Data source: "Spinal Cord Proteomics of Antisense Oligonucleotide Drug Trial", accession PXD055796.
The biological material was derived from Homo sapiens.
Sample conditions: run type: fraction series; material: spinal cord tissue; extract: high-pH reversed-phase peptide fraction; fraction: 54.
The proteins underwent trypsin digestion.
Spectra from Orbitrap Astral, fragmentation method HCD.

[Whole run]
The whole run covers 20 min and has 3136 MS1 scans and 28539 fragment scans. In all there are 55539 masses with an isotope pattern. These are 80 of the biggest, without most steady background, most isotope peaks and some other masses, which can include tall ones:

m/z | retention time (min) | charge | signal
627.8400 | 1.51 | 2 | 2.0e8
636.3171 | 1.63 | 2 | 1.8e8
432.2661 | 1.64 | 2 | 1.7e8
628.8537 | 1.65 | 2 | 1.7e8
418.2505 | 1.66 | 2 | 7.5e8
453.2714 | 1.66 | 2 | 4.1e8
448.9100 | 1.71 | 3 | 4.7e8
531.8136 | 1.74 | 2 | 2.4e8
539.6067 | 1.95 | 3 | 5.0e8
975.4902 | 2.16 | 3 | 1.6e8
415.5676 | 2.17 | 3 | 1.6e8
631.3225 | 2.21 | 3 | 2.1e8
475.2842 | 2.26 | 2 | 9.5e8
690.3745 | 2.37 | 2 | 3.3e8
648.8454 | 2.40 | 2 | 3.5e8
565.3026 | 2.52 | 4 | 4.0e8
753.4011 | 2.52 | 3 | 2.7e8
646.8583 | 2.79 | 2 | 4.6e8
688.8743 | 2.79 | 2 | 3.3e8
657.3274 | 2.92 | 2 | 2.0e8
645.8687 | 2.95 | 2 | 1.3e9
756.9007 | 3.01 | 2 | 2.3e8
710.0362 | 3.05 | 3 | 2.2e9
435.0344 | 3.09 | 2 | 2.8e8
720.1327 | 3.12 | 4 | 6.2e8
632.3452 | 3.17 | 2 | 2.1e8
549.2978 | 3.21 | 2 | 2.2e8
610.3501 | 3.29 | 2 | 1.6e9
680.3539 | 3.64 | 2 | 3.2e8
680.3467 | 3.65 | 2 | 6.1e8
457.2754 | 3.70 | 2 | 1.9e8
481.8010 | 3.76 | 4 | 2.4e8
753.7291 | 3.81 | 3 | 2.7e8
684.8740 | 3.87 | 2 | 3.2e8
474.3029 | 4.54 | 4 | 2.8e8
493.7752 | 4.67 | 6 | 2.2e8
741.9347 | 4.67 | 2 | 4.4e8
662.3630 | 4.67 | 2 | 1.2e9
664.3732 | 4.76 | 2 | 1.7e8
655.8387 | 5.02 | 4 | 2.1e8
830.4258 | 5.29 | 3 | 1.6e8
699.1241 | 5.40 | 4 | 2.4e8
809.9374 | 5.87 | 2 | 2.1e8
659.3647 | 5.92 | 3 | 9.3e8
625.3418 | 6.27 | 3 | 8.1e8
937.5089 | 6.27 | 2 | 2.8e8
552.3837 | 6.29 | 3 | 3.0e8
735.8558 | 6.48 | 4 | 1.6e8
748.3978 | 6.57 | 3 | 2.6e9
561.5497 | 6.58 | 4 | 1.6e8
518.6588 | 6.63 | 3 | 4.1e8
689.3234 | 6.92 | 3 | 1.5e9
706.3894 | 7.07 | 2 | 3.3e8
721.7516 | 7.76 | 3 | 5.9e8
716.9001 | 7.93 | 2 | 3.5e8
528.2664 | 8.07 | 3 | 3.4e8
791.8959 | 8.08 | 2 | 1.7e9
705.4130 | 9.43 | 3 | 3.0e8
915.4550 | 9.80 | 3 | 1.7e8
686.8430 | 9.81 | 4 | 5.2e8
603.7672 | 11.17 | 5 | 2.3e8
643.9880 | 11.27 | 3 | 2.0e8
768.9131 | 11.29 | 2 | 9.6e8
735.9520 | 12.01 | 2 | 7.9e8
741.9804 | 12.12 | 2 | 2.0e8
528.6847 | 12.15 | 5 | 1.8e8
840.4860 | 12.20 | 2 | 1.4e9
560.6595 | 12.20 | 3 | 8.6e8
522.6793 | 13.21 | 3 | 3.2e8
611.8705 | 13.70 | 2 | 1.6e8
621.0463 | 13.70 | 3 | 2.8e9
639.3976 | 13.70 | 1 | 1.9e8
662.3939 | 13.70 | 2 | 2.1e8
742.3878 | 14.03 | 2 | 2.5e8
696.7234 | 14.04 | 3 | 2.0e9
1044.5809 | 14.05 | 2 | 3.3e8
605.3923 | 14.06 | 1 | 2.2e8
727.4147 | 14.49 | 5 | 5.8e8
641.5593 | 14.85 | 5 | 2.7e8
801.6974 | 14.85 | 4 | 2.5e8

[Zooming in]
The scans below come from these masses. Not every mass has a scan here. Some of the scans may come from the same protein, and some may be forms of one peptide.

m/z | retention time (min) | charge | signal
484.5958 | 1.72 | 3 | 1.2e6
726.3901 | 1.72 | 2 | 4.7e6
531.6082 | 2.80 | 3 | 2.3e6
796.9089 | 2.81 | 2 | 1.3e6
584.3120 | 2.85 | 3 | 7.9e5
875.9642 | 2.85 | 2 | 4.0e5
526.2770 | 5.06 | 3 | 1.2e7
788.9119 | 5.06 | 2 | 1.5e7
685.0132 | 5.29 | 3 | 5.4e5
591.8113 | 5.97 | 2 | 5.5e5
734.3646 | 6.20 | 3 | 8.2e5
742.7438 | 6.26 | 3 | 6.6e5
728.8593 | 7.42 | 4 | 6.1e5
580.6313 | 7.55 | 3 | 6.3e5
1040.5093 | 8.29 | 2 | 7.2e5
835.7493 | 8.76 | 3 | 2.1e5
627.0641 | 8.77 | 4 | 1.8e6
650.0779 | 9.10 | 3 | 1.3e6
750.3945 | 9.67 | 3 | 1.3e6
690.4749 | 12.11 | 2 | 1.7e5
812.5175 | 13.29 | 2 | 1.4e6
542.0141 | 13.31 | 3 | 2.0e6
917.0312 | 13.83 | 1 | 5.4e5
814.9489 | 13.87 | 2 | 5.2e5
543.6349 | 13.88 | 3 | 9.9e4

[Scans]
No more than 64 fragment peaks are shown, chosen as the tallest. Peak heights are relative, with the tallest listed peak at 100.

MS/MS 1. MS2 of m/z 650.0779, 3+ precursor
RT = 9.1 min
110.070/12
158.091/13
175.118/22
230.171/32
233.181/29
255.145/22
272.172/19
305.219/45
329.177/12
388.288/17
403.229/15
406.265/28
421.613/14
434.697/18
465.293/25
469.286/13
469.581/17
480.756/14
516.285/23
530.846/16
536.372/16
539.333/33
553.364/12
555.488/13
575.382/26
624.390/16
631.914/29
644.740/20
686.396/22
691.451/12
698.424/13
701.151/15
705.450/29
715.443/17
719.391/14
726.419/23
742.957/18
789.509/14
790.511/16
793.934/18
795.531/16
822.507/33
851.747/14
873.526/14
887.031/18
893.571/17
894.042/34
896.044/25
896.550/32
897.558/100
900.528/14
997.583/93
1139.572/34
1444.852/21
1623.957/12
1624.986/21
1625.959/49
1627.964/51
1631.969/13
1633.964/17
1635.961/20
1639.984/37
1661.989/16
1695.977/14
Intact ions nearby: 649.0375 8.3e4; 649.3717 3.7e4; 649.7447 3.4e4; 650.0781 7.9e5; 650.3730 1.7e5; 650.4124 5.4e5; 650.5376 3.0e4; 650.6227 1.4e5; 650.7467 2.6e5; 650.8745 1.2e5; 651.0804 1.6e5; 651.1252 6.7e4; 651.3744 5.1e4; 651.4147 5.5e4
Proposed peptides:
- (tmtpro)-TLK(tmtpro)PTLFPAVPR [0.99]
Protein: Long-chain-fatty-acid--CoA ligase 5 (ACSL5, Q9ULC5)
Assignments: 997.583: y(9), 539.333: y(5), 631.914: b(6)(2+), 705.450: b(7)(2+), 406.265: b(1), 575.382: b(5)(2+), 255.145: y(2)-17, 175.118: y(1), 686.396: y(6), 272.172: y(2), 715.443: y(10)(2+), 900.528: y(8), 789.509: b(9)(2+), 158.091: y(1)-17

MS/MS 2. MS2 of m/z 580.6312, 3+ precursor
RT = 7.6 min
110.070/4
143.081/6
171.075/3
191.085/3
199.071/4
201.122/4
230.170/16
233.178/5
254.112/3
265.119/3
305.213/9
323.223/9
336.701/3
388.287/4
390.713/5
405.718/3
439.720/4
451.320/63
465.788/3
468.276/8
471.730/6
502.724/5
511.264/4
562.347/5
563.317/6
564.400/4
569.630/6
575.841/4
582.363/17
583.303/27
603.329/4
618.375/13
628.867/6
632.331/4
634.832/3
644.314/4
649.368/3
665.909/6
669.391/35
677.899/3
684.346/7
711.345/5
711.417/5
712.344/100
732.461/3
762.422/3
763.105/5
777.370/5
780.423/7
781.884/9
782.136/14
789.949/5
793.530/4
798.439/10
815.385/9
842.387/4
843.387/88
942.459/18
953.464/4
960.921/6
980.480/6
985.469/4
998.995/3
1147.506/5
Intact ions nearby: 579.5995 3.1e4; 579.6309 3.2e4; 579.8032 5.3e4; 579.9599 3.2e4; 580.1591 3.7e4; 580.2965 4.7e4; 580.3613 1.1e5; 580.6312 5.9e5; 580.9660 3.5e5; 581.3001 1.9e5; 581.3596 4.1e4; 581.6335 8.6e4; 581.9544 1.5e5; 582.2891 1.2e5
Proposed peptides:
- (tmtpro)-YDEMVESMK(tmtpro) [0.99]
Protein: 14-3-3 protein epsilon (YWHAE, P62258)
Assignments: 712.344: b(3), 843.387: b(4), 451.320: y(1), 669.391: y(3), 583.303: b(2), 942.459: b(5), 582.363: y(2), 798.439: y(4), 305.213: whole tag, 468.276: b(1), 780.423: y(4)-18, 684.346: a(3), 390.713: y(4)-18(2+)

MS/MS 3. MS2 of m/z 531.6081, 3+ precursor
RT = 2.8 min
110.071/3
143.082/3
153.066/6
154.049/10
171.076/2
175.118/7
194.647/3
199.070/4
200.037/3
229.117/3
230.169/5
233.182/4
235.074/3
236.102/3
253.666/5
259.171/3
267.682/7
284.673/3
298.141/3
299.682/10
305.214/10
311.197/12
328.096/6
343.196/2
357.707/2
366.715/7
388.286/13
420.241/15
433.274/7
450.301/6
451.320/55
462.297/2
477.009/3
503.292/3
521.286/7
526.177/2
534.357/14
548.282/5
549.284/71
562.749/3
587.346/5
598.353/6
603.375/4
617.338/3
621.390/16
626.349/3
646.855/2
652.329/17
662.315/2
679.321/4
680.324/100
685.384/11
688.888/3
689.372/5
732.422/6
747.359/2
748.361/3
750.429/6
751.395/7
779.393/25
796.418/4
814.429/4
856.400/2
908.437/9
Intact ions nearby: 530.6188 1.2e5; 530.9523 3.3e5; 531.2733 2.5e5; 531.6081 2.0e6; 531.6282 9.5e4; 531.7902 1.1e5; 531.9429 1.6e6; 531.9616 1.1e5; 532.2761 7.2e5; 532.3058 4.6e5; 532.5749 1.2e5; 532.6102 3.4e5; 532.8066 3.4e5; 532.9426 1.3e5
Proposed peptides:
- (tmtpro)-DEMVESM(ox)K(tmtpro) [0.99]
Protein: 14-3-3 protein epsilon (YWHAE, P62258)
Assignments: 680.324: b(3), 549.284: b(2), 451.320: y(1), 779.393: b(4), 652.329: a(3), 621.390: y(3)-64, 420.241: b(1), 534.357: y(2)-64, 311.197: y(3)-64(2+), 685.384: y(3), 305.214: whole tag, 299.682: y(2)(2+), 908.437: b(5), 267.682: y(2)-64(2+), 521.286: a(2), 751.395: a(4), 750.429: y(4)-64, 598.353: y(2), 814.429: y(4), 796.418: y(4)-18, 235.074: int. SM(ox), 229.117: int. VE, 343.196: y(3)(2+), 662.315: b(3)-18

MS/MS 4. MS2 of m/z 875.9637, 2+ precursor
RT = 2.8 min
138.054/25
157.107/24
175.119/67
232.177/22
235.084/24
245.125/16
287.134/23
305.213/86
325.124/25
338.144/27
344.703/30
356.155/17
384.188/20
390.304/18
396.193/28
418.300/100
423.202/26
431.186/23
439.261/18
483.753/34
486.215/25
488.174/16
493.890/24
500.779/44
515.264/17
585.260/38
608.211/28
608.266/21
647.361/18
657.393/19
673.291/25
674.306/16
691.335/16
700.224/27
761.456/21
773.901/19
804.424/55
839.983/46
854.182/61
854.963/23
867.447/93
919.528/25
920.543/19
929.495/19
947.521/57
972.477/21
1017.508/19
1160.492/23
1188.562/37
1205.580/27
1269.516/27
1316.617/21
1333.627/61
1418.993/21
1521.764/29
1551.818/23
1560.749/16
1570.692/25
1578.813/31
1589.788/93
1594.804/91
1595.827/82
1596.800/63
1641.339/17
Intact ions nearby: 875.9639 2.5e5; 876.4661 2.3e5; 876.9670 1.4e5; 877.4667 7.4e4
Proposed peptides:
- (tmtpro)-IQGSAGEIATSQER [0.90]
Protein: NFX1-type zinc finger-containing protein 1 (ZNFX1, Q9P2E3)
Assignments: 418.300: b(1), 867.447: prec-17(2+), 305.213: whole tag, 175.119: y(1), 1333.627: y(13), 947.521: b(7), 804.424: y(7), 1188.562: y(12)-17, 1205.580: y(12), 157.107: y(1)-18, 287.134: y(2)-17, 761.456: b(5), 1316.617: y(13)-17, 972.477: y(9)-18, 929.495: b(7)-18, 390.304: a(1), 691.335: y(6), 674.306: y(6)-17

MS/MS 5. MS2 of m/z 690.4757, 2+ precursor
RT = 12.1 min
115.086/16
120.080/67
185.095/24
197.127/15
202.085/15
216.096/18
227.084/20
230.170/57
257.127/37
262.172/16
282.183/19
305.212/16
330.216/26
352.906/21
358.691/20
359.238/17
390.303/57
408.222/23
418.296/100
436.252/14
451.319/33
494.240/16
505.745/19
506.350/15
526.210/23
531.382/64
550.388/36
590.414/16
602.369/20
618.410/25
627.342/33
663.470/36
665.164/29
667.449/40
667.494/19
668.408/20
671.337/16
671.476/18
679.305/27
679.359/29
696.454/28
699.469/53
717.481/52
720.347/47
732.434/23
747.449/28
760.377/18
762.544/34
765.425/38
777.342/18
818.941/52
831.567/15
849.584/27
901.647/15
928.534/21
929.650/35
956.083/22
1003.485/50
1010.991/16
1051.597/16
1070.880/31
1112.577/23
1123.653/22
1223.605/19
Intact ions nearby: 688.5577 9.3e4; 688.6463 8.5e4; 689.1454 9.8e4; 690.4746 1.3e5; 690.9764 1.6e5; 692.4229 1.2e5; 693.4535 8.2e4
Proposed peptides:
- (tmtpro)-LLSVIVK(tmtpro) [0.50]
- (tmtpro)-LLSVLVK(tmtpro) [0.50]
The I/L forms fit the peaks equally well.
Protein: Cytochrome P450 20A1 (CYP20A1, Q6UW02) (or a close relative)
Assignments (first sequence): 418.296: b(1), 531.382: b(2), 390.303: a(1), 699.469: b(4)-18, 717.481: b(4), 663.470: y(3), 550.388: y(2), 929.650: b(6), 762.544: y(4), 451.319: y(1), 849.584: y(5), 618.410: b(3), 590.414: a(3), 305.212: whole tag, 831.567: y(5)-18

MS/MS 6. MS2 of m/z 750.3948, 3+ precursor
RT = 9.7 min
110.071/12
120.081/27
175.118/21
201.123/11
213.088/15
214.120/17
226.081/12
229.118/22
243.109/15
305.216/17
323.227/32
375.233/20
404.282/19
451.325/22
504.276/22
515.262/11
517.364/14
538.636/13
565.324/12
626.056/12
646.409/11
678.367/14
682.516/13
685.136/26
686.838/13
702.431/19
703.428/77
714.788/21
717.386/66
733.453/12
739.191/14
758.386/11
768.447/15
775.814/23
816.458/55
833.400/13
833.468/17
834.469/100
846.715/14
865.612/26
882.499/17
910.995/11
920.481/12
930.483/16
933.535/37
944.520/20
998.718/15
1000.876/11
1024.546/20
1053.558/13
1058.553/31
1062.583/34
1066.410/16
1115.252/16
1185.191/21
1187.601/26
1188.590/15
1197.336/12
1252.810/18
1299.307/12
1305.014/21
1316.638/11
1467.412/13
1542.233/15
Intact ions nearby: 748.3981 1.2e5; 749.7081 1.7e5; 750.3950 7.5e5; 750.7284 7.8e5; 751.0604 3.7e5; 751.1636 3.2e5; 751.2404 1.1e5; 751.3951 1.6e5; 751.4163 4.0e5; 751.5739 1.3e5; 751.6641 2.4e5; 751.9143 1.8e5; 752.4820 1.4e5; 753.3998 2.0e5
Proposed peptides:
- (tmtpro)-VLEGMVEENQVNVEVTR [0.99]
Protein: Desmoglein-2 (DSG2, Q14126)
Assignments: 834.469: b(5), 703.428: b(4), 717.386: y(6), 816.458: y(7), 933.535: b(6), 1062.583: b(7), 1058.553: y(9), 1187.601: y(10), 504.276: y(4), 229.118: int. VE, 175.118: y(1), 375.233: y(3), 944.520: y(8), 404.282: b(1), 243.109: int. NQ, 517.364: b(2), 1316.638: y(11), 201.123: int. VT, 646.409: b(3)

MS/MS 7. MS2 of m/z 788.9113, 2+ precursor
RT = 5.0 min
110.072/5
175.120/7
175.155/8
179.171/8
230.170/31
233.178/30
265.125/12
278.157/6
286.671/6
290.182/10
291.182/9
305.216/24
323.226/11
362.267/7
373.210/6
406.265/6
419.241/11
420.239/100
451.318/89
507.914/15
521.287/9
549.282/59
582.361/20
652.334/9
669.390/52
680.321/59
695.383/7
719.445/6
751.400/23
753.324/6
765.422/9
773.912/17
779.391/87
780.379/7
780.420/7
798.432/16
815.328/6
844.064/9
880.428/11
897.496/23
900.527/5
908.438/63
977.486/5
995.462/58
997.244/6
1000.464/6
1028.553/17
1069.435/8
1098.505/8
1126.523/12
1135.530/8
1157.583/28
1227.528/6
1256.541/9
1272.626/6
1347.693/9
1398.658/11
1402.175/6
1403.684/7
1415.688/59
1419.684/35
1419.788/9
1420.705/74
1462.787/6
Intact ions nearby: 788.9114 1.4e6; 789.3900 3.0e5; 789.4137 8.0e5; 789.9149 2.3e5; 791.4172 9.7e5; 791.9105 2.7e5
Compared with scan 3, the neutral mass is about 15.99 Da lighter. Recurring here: scan 3's b(1), b(2), b(3), b(4), b(5) and y(1). Shifted by that mass: scan 3's y(2) to 582.361, y(3) to 669.390, y(4) to 798.432.
Proposed peptides:
- (tmtpro)-DEMVESMK(tmtpro) [0.99]
Protein: 14-3-3 protein epsilon (YWHAE, P62258)
Assignments: 420.239: b(1), 451.318: y(1), 779.391: b(4), 908.438: b(5), 549.282: b(2), 680.321: b(3), 995.462: b(6), 669.390: y(3), 1157.583: y(7), 305.216: whole tag, 751.400: a(4), 897.496: y(5), 582.361: y(2), 798.432: y(4), 521.287: a(2), 652.334: a(3), 780.420: y(4)-18

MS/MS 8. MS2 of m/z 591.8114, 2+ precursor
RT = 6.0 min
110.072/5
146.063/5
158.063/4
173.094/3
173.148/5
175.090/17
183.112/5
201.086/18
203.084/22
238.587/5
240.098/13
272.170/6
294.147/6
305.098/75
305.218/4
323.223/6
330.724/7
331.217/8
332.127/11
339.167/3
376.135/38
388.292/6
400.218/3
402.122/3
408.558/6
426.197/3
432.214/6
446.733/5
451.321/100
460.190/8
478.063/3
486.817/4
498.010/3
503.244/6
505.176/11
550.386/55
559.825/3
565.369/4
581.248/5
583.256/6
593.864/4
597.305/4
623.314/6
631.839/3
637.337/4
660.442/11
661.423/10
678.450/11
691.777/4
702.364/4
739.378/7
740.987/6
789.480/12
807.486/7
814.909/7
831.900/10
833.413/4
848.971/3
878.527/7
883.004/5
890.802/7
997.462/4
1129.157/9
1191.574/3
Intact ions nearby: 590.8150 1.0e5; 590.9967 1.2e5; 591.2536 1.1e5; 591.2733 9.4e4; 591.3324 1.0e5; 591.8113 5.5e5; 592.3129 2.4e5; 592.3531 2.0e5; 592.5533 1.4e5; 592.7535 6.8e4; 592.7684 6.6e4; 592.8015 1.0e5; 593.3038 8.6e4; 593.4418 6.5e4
Proposed peptides:
- (ac)-MMAEQVK(tmtpro) [0.99]
Protein: SLAIN motif-containing protein 1 (SLAIN1, Q8ND83)
Assignments: 451.321: y(1), 305.098: b(2), 550.386: y(2), 376.135: b(3), 203.084: int. MA, 201.086: int. AE, 175.090: int. MA-28, 789.480: y(4)-18, 678.450: y(3), 505.176: b(4), 332.127: int. MAE, 661.423: y(3)-17, 807.486: y(4), 878.527: y(5), 146.063: a(1), 173.094: int. AE-28

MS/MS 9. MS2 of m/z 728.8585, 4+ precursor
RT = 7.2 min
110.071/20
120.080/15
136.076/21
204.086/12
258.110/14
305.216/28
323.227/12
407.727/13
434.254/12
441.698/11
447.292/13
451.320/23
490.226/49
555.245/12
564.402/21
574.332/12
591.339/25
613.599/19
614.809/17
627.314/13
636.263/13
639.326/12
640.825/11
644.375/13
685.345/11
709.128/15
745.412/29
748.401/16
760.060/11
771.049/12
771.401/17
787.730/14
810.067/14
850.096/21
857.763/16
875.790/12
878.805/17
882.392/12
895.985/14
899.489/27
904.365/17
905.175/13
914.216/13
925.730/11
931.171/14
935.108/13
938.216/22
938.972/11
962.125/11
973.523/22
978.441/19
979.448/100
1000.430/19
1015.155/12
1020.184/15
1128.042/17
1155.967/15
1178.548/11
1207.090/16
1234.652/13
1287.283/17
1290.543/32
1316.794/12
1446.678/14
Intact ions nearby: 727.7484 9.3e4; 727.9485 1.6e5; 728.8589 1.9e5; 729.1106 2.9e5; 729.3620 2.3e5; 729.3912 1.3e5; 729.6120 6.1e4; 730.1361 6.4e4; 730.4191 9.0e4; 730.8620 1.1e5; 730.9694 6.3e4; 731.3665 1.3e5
Proposed peptides:
- (tmtpro)-AASGPGPEQEASFTVTVPPSEGSSYR [0.60]
Protein: Basement membrane-specific heparan sulfate proteoglycan core protein (HSPG2, P98160), if the peptide is right
Assignments: 979.448: y(9), 490.226: y(9)(2+), 745.412: b(6), 305.216: whole tag, 591.339: b(4), 136.076: imm Y, 120.080: imm F, 447.292: b(2), 882.392: y(8), 441.698: y(8)(2+)

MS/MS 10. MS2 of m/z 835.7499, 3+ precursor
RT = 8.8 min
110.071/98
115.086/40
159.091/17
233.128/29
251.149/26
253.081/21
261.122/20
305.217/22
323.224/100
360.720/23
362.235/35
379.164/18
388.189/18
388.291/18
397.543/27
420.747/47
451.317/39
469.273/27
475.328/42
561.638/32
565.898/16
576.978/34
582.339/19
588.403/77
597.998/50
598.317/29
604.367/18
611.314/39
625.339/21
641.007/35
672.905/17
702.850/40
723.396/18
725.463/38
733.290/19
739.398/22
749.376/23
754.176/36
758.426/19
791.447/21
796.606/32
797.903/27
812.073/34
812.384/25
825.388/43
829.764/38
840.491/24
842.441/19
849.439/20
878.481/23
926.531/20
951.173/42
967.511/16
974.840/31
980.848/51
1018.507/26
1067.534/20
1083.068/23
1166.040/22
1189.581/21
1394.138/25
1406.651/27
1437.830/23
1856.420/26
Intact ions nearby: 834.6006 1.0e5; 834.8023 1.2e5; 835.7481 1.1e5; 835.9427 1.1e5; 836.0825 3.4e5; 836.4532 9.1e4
Proposed peptides:
- (tmtpro)-GIIHDPYSEFMVEEHELR [0.99]
Protein: Gamma-tubulin complex component 2 (TUBGCP2, Q9BSJ2)
Assignments: 110.071: imm H, 588.403: b(3), 420.747: b(5)(2+), 725.463: b(4), 362.235: b(1), 469.273: b(6)(2+), 797.903: b(11)(2+), 812.384: y(6), 840.491: b(5), 1189.581: y(9)

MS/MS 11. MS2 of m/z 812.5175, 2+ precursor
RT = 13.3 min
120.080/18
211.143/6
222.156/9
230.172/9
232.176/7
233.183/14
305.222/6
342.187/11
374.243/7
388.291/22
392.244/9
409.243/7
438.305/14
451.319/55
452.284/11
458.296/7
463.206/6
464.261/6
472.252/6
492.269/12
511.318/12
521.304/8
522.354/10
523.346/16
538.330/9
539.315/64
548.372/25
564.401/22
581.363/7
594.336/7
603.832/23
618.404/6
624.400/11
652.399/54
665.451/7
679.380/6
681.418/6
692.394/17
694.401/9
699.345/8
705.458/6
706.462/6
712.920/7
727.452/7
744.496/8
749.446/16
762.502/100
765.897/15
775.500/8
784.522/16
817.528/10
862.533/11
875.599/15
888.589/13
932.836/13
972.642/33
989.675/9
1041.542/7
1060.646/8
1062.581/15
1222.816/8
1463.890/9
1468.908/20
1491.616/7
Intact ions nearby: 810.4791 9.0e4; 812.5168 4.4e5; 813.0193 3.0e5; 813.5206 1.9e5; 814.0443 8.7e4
Proposed peptides:
- (tmtpro)-SFLPLPTIK(tmtpro) [0.99]
Protein: Basement membrane-specific heparan sulfate proteoglycan core protein (HSPG2, P98160)
Assignments: 762.502: y(4), 539.315: b(2), 451.319: y(1), 652.399: b(3), 972.642: y(6), 564.401: y(2), 120.080: imm F, 749.446: b(4), 875.599: y(5), 438.305: y(5)(2+), 511.318: a(2), 862.533: b(5), 624.400: a(3), 392.244: b(1), 521.304: b(2)-18, 744.496: y(4)-18, 1060.646: b(7), 665.451: y(3), 409.243: int. PLPT, 211.143: int. LP

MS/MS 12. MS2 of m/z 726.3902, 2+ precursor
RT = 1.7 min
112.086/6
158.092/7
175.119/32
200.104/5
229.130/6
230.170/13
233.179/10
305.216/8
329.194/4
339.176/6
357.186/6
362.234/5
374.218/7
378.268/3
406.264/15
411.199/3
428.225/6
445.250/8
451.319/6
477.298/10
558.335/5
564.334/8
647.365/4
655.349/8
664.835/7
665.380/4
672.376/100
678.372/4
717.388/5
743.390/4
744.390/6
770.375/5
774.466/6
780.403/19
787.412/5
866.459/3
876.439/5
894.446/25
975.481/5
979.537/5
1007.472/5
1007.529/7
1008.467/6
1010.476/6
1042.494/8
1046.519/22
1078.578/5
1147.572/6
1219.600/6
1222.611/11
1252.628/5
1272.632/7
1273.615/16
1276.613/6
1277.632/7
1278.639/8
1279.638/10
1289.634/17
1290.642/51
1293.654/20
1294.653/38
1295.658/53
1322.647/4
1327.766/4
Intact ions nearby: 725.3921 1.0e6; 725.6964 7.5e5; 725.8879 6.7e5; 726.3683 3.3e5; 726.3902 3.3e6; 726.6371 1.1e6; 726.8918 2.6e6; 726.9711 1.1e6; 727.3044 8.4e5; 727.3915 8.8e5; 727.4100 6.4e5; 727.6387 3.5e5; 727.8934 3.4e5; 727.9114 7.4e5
Proposed peptides:
- (tmtpro)-TASTN(deam)NIAQAR [0.99]
Protein: Guanine nucleotide-binding protein G(I)/G(S)/G(O) subunit gamma-12 (GNG12, Q9UBI6)
Assignments: 672.376: y(6), 175.119: y(1), 894.446: b(6), 1046.519: y(10), 780.403: b(5), 406.264: b(1), 477.298: b(2), 564.334: b(3), 655.349: y(6)-17, 305.216: whole tag, 445.250: y(4), 374.218: y(3), 158.092: y(1)-17, 1007.529: b(7), 112.086: imm R-17, 357.186: y(3)-17, 428.225: y(4)-17, 229.130: y(2)-17, 558.335: y(5), 1078.578: b(8), 975.481: y(9), 787.412: y(7), 979.537: a(7), 770.375: y(7)-17, 200.104: int. AQ, 717.388: prec-18(2+), 876.439: b(6)-18, 665.380: b(4), 647.365: b(4)-18, 378.268: a(1)

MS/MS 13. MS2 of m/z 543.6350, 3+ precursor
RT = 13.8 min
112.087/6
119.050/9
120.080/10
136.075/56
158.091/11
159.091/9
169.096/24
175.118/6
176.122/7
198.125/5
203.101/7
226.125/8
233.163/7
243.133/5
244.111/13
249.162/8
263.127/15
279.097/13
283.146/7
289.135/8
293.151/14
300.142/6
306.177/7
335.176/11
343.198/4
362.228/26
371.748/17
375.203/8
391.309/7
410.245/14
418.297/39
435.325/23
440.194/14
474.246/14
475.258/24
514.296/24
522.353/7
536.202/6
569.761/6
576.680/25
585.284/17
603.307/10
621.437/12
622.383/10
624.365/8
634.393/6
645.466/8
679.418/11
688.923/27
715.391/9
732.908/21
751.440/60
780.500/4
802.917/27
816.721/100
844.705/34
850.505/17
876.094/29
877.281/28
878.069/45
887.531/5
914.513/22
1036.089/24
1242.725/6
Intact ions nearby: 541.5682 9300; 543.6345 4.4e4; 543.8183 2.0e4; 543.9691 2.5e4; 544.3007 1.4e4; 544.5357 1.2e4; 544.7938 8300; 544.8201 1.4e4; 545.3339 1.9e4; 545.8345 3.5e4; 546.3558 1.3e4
Proposed peptides:
- (tmtpro)-LWFYIQPAMR [0.98]
Protein: Gamma-tubulin complex component 2 (TUBGCP2, Q9BSJ2)
Assignments: 751.440: b(3), 136.075: imm Y, 418.297: b(1), 914.513: b(4), 585.284: y(5)-17, 474.246: y(4), 158.091: y(1)-17, 120.080: imm F, 159.091: imm W, 715.391: y(6), 289.135: y(2)-17, 112.087: imm R-17, 175.118: y(1)

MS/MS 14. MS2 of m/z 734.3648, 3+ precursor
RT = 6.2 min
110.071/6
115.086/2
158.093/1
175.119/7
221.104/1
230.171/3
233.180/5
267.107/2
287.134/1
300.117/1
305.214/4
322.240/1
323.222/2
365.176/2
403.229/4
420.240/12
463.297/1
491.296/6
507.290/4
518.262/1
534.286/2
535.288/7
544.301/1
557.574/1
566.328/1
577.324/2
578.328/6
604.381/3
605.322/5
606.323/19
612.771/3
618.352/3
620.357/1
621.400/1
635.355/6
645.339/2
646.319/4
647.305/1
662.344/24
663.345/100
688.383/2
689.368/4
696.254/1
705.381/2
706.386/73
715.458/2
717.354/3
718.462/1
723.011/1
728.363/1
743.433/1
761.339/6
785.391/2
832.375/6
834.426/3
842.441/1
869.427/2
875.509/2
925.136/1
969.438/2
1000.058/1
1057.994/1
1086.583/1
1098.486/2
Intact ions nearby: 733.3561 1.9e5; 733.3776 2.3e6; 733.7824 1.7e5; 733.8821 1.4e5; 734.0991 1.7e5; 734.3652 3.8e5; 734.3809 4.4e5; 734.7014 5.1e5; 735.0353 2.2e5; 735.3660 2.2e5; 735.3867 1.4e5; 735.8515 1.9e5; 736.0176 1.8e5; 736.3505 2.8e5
Proposed peptides:
- (tmtpro)-WLRN(deam)IDEHANEDVER [0.90]
Protein: Ras-related protein Rab-10 (RAB10, P61026)
Assignments: 175.119: y(1), 832.375: y(7), 110.071: imm H, 491.296: b(1), 761.339: y(6), 305.214: whole tag, 403.229: y(3), 604.381: b(2), 969.438: y(8), 875.509: b(4), 1098.486: y(9), 647.305: y(5), 287.134: y(2)-17, 463.297: a(1), 1086.583: b(6)-17, 728.363: prec-18(3+), 158.093: y(1)-17, 842.441: b(11)(2+), 518.262: y(4)

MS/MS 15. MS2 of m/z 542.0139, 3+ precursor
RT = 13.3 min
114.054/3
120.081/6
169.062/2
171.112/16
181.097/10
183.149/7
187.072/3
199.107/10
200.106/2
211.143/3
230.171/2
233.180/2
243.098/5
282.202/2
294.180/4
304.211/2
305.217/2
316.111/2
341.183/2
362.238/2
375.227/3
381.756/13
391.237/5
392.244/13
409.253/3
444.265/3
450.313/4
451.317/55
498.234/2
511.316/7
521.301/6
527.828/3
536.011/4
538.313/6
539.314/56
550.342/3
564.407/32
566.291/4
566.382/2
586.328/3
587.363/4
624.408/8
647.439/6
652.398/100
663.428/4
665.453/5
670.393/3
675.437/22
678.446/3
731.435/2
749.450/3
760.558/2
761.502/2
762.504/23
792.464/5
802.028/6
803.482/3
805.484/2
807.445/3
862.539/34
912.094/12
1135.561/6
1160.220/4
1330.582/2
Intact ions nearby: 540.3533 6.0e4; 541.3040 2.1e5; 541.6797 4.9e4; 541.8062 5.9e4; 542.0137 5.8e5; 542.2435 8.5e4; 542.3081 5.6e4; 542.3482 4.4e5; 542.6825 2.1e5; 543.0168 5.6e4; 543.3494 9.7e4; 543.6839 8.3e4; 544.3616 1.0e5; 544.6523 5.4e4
The same neutral mass as scan 11, at another charge and at about the same time. Recurring here: scan 11's b(2), b(3), b(4), b(5), y(1), y(2), y(3) and y(4).
Proposed peptides:
- (tmtpro)-SFLPLPTIK(tmtpro) [0.99]
Protein: Basement membrane-specific heparan sulfate proteoglycan core protein (HSPG2, P98160)
Assignments: 652.398: b(3), 539.314: b(2), 451.317: y(1), 862.539: b(5), 564.407: y(2), 762.504: y(4), 171.112: int. PT-28, 381.756: y(4)(2+), 392.244: b(1), 181.097: int. PT-18, 199.107: int. PT, 624.408: a(3), 183.149: int. LP-28, 511.316: a(2), 120.081: imm F, 647.439: y(3)-18, 521.301: b(2)-18, 665.453: y(3), 536.011: prec-18(3+), 211.143: int. LP, 749.450: b(4), 305.217: whole tag, 731.435: b(4)-18

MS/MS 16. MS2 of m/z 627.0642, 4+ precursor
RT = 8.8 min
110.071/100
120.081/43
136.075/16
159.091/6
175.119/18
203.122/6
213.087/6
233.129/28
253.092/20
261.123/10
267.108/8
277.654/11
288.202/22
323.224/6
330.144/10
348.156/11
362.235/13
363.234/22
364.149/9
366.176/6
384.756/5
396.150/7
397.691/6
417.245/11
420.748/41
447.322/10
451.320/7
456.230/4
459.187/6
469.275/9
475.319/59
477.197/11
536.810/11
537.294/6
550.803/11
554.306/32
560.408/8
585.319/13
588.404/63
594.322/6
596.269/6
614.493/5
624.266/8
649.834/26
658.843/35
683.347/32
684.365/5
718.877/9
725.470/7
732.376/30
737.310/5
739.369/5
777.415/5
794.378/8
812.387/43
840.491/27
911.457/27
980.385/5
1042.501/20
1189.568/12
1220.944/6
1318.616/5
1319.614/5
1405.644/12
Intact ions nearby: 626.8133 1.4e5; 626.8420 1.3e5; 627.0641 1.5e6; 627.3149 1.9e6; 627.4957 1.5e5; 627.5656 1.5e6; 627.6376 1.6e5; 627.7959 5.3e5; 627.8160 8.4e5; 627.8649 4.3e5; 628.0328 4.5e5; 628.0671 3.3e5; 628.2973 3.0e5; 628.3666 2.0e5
Same neutral mass as scan 10, in a different charge state and at about the same time. The peaks in common include that scan's b(1), b(3), b(4), b(5), b(5)(2+), b(6)(2+), y(6) and y(9).
Proposed peptides:
- (tmtpro)-GIIHDPYSEFMVEEHELR [0.99]
Protein: Gamma-tubulin complex component 2 (TUBGCP2, Q9BSJ2)
Assignments: 110.071: imm H, 588.404: b(3), 475.319: b(2), 812.387: y(6), 120.081: imm F, 420.748: b(5)(2+), 658.843: b(9)(2+), 683.347: y(5), 554.306: y(4), 732.376: b(10)(2+), 233.129: int. PY-28, 911.457: y(7), 840.491: b(5), 649.834: b(9)-18(2+), 288.202: y(2), 363.234: b(4)(2+), 1042.501: y(8), 253.092: int. HD, 175.119: y(1), 136.075: imm Y, 362.235: b(1), 585.319: b(8)-18(2+), 1405.644: y(11), 1189.568: y(9), 550.803: b(7)(2+), 348.156: int. PYS, 477.197: int. PYSE, 277.654: y(4)(2+), 417.245: y(3), 447.322: a(2), 330.144: int. PYS-18, 261.123: int. PY, 469.275: b(6)(2+), 364.149: int. SEF, 794.378: y(6)-18, 624.266: int. PYSEF, 560.408: a(3), 267.108: int. EH, 725.470: b(4), 396.150: int. EEH, 594.322: b(8)(2+), 397.691: y(6)-18(2+), 366.176: int. IHD, 213.087: int. DP, 1319.614: y(10) iso1, 1318.616: y(10), 456.230: y(7)(2+)

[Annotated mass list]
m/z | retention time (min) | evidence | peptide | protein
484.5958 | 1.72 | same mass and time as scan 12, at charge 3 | (tmtpro)-TASTN(deam)NIAQAR | GNG12
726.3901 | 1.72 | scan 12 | (tmtpro)-TASTN(deam)NIAQAR | GNG12
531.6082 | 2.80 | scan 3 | (tmtpro)-DEMVESM(ox)K(tmtpro) | YWHAE
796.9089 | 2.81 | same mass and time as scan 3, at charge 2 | (tmtpro)-DEMVESM(ox)K(tmtpro) | YWHAE
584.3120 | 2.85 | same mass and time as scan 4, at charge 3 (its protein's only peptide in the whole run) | (tmtpro)-IQGSAGEIATSQER | ZNFX1 (rests on one peptide)
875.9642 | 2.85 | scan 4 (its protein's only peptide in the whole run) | (tmtpro)-IQGSAGEIATSQER | ZNFX1 (rests on one peptide)
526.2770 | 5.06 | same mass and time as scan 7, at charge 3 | (tmtpro)-DEMVESMK(tmtpro) | YWHAE
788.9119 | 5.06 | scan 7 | (tmtpro)-DEMVESMK(tmtpro) | YWHAE
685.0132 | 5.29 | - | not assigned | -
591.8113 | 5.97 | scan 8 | (ac)-MMAEQVK(tmtpro) | SLAIN1
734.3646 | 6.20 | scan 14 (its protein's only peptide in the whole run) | (tmtpro)-WLRN(deam)IDEHANEDVER | RAB10 (rests on one peptide)
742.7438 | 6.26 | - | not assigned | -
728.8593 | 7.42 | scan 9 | (tmtpro)-AASGPGPEQEASFTVTVPPSEGSSYR (uncertain) | HSPG2, if the peptide is right
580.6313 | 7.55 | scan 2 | (tmtpro)-YDEMVESMK(tmtpro) | YWHAE
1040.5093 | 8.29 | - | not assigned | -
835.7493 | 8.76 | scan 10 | (tmtpro)-GIIHDPYSEFMVEEHELR | TUBGCP2
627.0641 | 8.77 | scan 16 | (tmtpro)-GIIHDPYSEFMVEEHELR | TUBGCP2
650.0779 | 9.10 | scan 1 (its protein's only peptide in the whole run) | (tmtpro)-TLK(tmtpro)PTLFPAVPR | ACSL5 (rests on one peptide)
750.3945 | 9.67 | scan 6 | (tmtpro)-VLEGMVEENQVNVEVTR | DSG2
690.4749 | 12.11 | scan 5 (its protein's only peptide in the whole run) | (tmtpro)-LLSVIVK(tmtpro) (I or L uncertain) | CYP20A1 (or a close relative) (rests on one peptide)
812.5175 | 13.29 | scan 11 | (tmtpro)-SFLPLPTIK(tmtpro) | HSPG2
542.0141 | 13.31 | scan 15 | (tmtpro)-SFLPLPTIK(tmtpro) | HSPG2
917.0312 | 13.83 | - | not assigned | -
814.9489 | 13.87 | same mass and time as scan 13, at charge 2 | (tmtpro)-LWFYIQPAMR | TUBGCP2
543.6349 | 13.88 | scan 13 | (tmtpro)-LWFYIQPAMR | TUBGCP2

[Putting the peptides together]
- Scans 2, 3 and 7: 2 peptides of 14-3-3 protein epsilon (YWHAE, P62258). These scans cover residues 20-28 of its 255 residues.
- Scans 10, 13 and 16: 2 peptides of Gamma-tubulin complex component 2 (TUBGCP2, Q9BSJ2). These scans cover residues 324-333 and 398-415 of its 902 residues.